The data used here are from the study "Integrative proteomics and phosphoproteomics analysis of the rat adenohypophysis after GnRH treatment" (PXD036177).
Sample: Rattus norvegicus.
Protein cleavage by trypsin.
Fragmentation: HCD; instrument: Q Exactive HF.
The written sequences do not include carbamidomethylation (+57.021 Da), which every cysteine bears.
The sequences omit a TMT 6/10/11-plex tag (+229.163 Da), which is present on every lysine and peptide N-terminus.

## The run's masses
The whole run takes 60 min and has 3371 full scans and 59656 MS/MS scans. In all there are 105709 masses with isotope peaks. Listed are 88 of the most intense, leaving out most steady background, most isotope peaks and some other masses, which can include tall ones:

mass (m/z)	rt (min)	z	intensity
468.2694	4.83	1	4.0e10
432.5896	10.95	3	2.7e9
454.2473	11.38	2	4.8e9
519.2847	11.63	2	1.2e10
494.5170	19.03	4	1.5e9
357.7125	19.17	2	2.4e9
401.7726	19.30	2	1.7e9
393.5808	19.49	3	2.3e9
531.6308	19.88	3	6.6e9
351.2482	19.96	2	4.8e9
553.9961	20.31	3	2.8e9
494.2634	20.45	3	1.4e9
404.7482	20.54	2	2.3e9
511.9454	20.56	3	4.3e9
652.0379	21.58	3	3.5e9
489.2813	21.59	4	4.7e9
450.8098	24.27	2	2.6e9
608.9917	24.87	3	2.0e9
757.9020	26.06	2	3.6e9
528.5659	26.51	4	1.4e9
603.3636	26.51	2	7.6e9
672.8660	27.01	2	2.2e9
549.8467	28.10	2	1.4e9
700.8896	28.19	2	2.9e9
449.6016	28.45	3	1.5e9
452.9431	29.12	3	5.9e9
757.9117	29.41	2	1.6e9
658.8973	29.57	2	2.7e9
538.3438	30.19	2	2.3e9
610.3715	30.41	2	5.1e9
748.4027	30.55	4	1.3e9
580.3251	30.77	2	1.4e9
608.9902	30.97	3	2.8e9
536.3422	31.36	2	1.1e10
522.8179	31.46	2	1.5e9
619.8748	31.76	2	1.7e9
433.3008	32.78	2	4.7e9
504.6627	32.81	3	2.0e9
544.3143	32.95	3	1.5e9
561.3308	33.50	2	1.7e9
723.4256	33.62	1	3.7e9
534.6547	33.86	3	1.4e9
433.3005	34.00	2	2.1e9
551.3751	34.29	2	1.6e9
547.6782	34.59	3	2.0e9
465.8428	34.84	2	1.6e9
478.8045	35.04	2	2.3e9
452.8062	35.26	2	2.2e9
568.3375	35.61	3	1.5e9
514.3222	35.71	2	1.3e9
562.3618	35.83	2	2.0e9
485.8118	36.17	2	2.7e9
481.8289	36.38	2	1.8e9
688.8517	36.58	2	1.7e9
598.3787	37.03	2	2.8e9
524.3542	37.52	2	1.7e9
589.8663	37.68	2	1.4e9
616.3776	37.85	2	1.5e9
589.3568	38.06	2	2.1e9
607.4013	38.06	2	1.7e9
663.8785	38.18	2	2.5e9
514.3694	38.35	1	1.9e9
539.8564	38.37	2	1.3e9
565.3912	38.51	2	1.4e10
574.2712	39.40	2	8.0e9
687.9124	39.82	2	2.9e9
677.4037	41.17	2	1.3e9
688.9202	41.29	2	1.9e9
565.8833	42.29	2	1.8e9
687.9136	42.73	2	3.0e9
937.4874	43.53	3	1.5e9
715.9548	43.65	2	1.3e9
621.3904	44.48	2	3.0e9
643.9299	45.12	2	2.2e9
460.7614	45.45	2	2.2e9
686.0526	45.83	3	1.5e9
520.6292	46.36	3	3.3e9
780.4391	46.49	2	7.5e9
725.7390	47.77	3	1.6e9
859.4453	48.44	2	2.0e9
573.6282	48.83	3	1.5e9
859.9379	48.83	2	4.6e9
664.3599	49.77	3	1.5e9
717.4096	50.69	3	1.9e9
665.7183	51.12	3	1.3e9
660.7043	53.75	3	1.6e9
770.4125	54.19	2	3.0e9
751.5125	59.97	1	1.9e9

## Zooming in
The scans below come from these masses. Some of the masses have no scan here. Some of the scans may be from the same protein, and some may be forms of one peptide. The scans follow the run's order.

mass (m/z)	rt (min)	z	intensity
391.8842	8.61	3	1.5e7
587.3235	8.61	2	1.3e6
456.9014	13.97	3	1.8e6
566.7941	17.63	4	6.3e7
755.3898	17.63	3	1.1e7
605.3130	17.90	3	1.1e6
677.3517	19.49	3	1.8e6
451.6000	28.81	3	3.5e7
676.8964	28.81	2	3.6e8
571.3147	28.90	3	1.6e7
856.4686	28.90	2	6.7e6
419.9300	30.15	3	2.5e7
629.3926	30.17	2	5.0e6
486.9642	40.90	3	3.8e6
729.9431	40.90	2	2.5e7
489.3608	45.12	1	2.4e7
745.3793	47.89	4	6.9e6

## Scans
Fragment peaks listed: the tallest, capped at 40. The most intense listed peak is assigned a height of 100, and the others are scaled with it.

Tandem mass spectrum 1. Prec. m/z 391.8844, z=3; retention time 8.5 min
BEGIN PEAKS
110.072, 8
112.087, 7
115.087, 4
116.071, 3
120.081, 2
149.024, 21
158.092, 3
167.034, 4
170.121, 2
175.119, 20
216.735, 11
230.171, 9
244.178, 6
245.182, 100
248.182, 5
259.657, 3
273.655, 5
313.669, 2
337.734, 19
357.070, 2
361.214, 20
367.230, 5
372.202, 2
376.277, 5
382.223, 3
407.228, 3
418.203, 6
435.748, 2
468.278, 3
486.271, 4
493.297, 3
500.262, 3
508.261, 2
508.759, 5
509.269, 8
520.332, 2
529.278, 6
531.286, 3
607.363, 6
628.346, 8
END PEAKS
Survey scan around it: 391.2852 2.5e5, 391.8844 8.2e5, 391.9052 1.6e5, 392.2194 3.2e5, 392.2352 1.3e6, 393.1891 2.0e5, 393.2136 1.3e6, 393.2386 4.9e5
Peptide call: CRPLNER
Est. probability: 99%
Source protein: Kinesin-like protein (Kif3a, A0A8I6AP89)
What each peak is: 112.087 [imm. R-NH3]; 158.092 [y1-NH3]; 175.119 [y1]; 230.171 [cleaved tag]; 273.655 [b2 2+]; 313.669 [b3-NH3 2+]; 418.203 [y3]; 435.748 [b5 2+]; 500.262 [b6 2+]; 529.278 [b2-NH3]; 531.286 [y4]; 628.346 [y5]

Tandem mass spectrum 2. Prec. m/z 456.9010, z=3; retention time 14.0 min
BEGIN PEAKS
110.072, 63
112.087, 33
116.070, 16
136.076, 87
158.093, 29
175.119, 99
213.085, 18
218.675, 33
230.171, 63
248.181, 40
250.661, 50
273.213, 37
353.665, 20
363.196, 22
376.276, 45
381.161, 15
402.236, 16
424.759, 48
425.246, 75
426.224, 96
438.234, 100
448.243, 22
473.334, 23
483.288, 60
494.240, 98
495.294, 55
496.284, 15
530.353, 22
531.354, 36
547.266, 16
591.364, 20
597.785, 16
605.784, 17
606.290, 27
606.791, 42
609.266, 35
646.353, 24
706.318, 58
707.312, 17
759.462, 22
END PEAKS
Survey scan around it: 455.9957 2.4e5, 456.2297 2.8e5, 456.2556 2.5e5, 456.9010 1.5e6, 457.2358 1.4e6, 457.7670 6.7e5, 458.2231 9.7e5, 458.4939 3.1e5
Peptide call: NRYPDMSTR
Est. probability: 99%
Source protein: Pituitary homeobox 2 (Pitx2, Q9R0W1) (or a close relative)
What each peak is: 112.087 [imm. R-NH3]; 136.076 [imm. Y]; 158.093 [y1-NH3]; 175.119 [y1]; 213.085 [internal-PD]; 230.171 [cleaved tag]; 250.661 [b2 2+]; 353.665 [y6 2+]; 363.196 [y3]; 438.234 [b5 2+]; 483.288 [b2-NH3]; 494.240 [y4]; 547.266 [b7 2+]; 597.785 [b8 2+]; 609.266 [y5]; 646.353 [b3-NH3]; 706.318 [y6]

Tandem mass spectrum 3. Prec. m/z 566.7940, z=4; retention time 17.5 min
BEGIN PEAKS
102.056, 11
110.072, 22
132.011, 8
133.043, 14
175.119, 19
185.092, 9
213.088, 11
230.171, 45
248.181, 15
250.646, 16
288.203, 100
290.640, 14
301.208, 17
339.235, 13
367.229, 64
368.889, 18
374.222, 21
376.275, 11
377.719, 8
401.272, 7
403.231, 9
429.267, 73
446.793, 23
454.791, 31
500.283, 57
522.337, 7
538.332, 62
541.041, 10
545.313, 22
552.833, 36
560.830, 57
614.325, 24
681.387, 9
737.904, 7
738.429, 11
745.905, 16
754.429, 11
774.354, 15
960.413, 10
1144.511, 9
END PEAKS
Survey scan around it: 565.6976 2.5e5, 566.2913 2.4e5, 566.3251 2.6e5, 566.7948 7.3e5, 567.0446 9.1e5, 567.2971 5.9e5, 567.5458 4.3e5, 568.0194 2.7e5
Peptide call: HPSKPDPSGECNPDLR
Est. probability: 99%
Source protein: a variant or close relative of Histone-binding protein RBBP7 (Rbbp7, Q71UF4)
What each peak is: 102.056 [imm. E]; 110.072 [imm. H]; 133.043 [imm. C(cam)]; 175.119 [y1]; 185.092 [internal-PS]; 213.088 [internal-PD]; 230.171 [cleaved tag]; 250.646 [y4 2+]; 288.203 [y2]; 339.235 [a1]; 367.229 [b1]; 374.222 [b6 3+]; 403.231 [y3]; 454.791 [b4 2+]; 500.283 [y4]; 560.830 [b6 2+]; 614.325 [y5]; 681.387 [b9 2+]; 745.905 [b10 2+]; 754.429 [internal-PSKPD]; 774.354 [y6]; 960.413 [y8]; 1144.511 [y10]

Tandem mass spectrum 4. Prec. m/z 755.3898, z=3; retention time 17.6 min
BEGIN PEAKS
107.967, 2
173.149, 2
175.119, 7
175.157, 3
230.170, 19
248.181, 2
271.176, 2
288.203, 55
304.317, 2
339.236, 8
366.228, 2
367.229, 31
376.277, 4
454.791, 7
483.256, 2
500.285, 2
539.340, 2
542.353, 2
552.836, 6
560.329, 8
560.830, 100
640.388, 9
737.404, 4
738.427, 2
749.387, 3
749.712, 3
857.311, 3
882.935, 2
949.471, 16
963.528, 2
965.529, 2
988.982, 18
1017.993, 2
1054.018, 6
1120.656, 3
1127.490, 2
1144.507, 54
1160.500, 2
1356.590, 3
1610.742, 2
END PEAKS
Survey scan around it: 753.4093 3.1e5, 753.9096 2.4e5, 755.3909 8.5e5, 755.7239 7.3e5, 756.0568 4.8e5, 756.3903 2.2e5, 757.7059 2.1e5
The same neutral mass as scan 3, at another charge and at about the same time. Shared peaks include scan 3's b1, b4 2+, b6 2+, y1, y2, y4 and y10.
Peptide call: HPSKPDPSGECNPDLR
Est. probability: 90%
Source protein: a variant or close relative of Histone-binding protein RBBP7 (Rbbp7, Q71UF4)
What each peak is: 175.119 [y1]; 230.170 [cleaved tag]; 271.176 [y2-NH3]; 288.203 [y2]; 339.236 [a1]; 367.229 [b1]; 454.791 [b4 2+]; 483.256 [y4-NH3]; 500.285 [y4]; 542.353 [internal-PSK]; 560.830 [b6 2+]; 749.387 [p-H2O 3+]; 749.712 [p-NH3 3+]; 882.935 [b12 2+]; 949.471 [y15 2+]; 988.982 [b14 2+]; 1120.656 [b6]; 1127.490 [y10-NH3]; 1144.507 [y10]; 1356.590 [y12]

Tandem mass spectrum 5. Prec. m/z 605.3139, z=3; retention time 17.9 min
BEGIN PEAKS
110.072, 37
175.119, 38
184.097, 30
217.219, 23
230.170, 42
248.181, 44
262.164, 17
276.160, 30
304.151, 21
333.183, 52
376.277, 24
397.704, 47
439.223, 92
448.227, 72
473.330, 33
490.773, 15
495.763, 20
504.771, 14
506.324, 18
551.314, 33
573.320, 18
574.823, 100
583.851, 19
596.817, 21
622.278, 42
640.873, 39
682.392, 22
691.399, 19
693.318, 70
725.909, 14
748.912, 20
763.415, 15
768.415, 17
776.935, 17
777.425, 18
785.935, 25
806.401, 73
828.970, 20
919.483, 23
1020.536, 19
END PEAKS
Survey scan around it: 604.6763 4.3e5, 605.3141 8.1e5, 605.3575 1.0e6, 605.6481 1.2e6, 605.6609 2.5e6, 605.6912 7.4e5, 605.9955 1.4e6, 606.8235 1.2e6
Peptide call: SPHNETILASSGTDR
Est. probability: 99%
Source protein: Histone-binding protein RBBP7 (Rbbp7, Q71UF4)
What each peak is: 110.072 [imm. H]; 175.119 [y1]; 230.170 [cleaved tag]; 276.160 [b3 2+]; 333.183 [b4 2+]; 397.704 [b5 2+]; 439.223 [b6-H2O 2+]; 448.227 [b6 2+]; 495.763 [b7-H2O 2+]; 504.771 [b7 2+]; 551.314 [b3]; 622.278 [y6]; 693.318 [y7]; 806.401 [y8]; 919.483 [y9]; 1020.536 [y10]

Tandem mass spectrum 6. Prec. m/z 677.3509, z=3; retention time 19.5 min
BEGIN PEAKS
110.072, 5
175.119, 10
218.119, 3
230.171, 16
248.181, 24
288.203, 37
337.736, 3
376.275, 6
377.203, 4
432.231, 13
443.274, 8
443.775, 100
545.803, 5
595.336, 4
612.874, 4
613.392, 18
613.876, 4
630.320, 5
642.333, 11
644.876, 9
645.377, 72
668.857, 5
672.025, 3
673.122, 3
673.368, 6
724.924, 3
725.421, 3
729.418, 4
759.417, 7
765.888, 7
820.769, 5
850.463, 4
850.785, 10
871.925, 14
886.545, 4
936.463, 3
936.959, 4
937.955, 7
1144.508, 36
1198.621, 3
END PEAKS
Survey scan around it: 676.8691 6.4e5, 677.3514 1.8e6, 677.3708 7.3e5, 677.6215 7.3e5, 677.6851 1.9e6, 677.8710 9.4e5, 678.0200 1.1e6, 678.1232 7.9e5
Compared with scan 3, the neutral mass is about 234.12 Da lighter. The peaks in common include scan 3's y1, y2 and y10. Shifted by that mass, divided by the ion's charge: that scan's b4 2+ to 337.736 (b2 2+ here), b6 2+ to 443.775 (b4 2+ here).
Peptide call: SKPDPSGECNPDLR
Est. probability: 70%
Lower-ranked matches: none of these, 30%
Source protein: a variant or close relative of Histone-binding protein RBBP7 (Rbbp7, Q71UF4), if the peptide is right
What each peak is: 175.119 [y1]; 230.171 [cleaved tag]; 288.203 [y2]; 337.736 [b2 2+]; 443.775 [b4 2+]; 765.888 [b10 2+]; 871.925 [b12 2+]; 886.545 [b4]; 1144.508 [y10]

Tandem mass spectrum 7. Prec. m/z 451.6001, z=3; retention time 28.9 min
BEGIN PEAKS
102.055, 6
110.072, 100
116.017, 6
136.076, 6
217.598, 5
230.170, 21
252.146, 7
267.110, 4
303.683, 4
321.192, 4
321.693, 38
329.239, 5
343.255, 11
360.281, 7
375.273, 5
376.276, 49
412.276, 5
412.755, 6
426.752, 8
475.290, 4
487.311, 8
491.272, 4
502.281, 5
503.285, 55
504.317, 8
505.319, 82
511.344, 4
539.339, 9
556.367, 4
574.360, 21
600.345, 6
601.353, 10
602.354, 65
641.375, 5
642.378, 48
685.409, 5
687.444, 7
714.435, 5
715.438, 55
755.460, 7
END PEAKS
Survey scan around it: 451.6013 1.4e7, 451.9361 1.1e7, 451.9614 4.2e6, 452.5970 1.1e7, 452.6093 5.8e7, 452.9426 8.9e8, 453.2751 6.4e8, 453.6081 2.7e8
Peptide call: VINEEYK
Est. probability: 90%
Source protein: Histone-binding protein RBBP7 (Rbbp7, Q71UF4)
What each peak is: 102.055 [imm. E]; 136.076 [imm. Y]; 230.170 [cleaved tag]; 329.239 [b1]; 376.276 [y1]; 539.339 [y2]; 556.367 [b3]; 685.409 [b4]

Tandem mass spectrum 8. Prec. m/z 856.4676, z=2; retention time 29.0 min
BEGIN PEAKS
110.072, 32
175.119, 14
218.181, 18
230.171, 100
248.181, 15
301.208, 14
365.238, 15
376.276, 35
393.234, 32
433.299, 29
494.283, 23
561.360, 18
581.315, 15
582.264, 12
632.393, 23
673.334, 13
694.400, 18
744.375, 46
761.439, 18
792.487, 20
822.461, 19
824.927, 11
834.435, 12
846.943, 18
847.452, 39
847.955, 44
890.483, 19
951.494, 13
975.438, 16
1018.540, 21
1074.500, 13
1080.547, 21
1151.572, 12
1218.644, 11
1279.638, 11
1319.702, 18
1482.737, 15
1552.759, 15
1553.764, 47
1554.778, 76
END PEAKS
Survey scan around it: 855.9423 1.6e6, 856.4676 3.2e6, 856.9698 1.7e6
Peptide call: YTSLQEEAQGK
Est. probability: 99%
Source protein: Kinesin-like protein (Kif3a, A0A8I6AP89)
What each peak is: 230.171 [cleaved tag]; 365.238 [a1]; 376.276 [y1]; 393.234 [b1]; 433.299 [y2]; 494.283 [b2]; 561.360 [y3]; 581.315 [b3]; 632.393 [y4]; 694.400 [b4]; 761.439 [y5]; 822.461 [b5]; 847.955 [p-NH3 2+]; 890.483 [y6]; 951.494 [b6]; 1018.540 [y7]; 1080.547 [b7]; 1151.572 [b8]; 1218.644 [y9]; 1279.638 [b9]; 1319.702 [y10]

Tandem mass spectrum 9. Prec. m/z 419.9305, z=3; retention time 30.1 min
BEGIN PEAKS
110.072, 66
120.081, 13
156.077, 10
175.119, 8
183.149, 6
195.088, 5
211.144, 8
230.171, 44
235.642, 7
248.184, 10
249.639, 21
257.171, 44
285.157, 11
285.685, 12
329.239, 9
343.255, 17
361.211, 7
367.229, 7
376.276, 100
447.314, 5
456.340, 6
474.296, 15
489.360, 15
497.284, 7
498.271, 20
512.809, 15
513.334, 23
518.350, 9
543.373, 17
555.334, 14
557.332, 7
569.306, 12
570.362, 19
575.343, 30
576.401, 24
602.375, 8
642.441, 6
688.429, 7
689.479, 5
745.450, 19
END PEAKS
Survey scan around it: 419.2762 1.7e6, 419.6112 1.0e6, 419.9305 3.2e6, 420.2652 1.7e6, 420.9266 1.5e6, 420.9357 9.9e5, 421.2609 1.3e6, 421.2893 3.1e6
Peptide call: IMTLGHK
Est. probability: 99%
Source protein: Kinesin-like protein (Kif3a, A0A8I6AP89)
What each peak is: 110.072 [imm. H]; 195.088 [internal-GH]; 230.171 [cleaved tag]; 257.171 [y2 2+]; 285.685 [y3 2+]; 343.255 [b1]; 376.276 [y1]; 474.296 [b2]; 513.334 [y2]; 557.332 [b3-H2O]; 570.362 [y3]; 575.343 [b3]; 688.429 [b4]; 745.450 [b5]

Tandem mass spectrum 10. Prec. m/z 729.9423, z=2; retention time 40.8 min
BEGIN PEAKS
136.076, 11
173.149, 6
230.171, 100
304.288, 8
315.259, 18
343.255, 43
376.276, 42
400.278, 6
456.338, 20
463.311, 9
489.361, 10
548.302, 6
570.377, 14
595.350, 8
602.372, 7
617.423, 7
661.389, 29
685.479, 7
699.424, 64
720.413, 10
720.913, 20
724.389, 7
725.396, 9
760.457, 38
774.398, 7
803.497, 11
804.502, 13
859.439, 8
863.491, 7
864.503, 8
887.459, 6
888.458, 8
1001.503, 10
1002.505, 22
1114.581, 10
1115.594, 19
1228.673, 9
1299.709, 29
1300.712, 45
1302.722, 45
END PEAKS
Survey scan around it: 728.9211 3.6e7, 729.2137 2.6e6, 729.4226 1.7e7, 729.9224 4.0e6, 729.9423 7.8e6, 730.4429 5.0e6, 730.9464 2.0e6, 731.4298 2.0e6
Peptide call: GNFLVPPEK
Est. probability: 98%
Source protein: Phytanoyl-CoA dioxygenase domain-containing protein 1 (Phyhd1, Q5BJP9)
What each peak is: 230.171 [cleaved tag]; 376.276 [y1]; 548.302 [b3]; 602.372 [y3]; 661.389 [b4]; 699.424 [y4]; 760.457 [b5]

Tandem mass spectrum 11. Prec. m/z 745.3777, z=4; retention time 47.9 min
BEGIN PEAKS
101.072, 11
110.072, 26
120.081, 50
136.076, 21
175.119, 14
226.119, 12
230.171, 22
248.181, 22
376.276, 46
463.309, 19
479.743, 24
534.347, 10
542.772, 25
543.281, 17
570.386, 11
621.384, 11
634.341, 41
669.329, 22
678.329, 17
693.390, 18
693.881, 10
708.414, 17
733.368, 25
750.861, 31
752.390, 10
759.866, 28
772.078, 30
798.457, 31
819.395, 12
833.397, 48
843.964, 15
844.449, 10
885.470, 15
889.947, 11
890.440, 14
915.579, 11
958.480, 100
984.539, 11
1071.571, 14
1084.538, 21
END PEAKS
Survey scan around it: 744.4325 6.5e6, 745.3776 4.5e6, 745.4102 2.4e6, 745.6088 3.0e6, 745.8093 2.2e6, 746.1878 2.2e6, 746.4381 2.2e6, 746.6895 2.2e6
Peptide call: EQQHFGQPSSYFLQLPQAMELNR isolated at M+1
Est. probability: 90%
Source protein: Kynurenine--oxoglutarate transaminase 1 (Kyat1, Q08415)
What each peak is: 101.072 [imm. Q]; 110.072 [imm. H]; 120.081 [imm. F]; 136.076 [imm. Y]; 175.119 [y1]; 226.119 [internal-QP]; 230.171 [cleaved tag]; 479.743 [y8 2+]; 542.772 [b7 2+]; 669.329 [b10-H2O 2+]; 678.329 [b10 2+]; 733.368 [y6]; 750.861 [b11-H2O 2+]; 752.390 [b4]; 759.866 [b11 2+]; 833.397 [b12 2+]; 889.947 [b13 2+]; 890.440 [y15-NH3 2+]; 958.480 [y8]; 1071.571 [y9]; 1084.538 [b7]

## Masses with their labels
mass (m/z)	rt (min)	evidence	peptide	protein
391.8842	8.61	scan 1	CRPLNER	Kif3a
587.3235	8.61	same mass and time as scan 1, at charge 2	CRPLNER	Kif3a
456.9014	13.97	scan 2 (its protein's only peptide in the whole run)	NRYPDMSTR	Pitx2 (or a close relative) (rests on one peptide)
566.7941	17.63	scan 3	HPSKPDPSGECNPDLR	a variant or close relative of Rbbp7
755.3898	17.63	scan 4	HPSKPDPSGECNPDLR	a variant or close relative of Rbbp7
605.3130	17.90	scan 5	SPHNETILASSGTDR	Rbbp7
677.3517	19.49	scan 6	SKPDPSGECNPDLR (uncertain)	a variant or close relative of Rbbp7, if the peptide is right
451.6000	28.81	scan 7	VINEEYK	Rbbp7
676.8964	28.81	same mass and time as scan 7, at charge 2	VINEEYK	Rbbp7
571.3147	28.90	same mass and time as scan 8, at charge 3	YTSLQEEAQGK	Kif3a
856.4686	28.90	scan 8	YTSLQEEAQGK	Kif3a
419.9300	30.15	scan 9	IMTLGHK	Kif3a
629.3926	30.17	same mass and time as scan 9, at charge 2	IMTLGHK	Kif3a
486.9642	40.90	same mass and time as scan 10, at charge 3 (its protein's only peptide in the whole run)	GNFLVPPEK	Phyhd1 (rests on one peptide)
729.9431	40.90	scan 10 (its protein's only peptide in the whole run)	GNFLVPPEK	Phyhd1 (rests on one peptide)
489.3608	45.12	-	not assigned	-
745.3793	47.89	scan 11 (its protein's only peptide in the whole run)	EQQHFGQPSSYFLQLPQAMELNR isolated at M+1	Kyat1 (rests on one peptide)

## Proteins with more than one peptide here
- Scans 1, 8 and 9: 3 peptides of Kinesin-like protein (Kif3a, A0A8I6AP89). These scans cover residues 21-27, 198-204 and 532-542 of its 720 residues.
- Scans 3, 4, 5 and 7: 3 peptides of Histone-binding protein RBBP7 (Rbbp7, Q71UF4) or of its close relatives. Scan 6 may belong here too.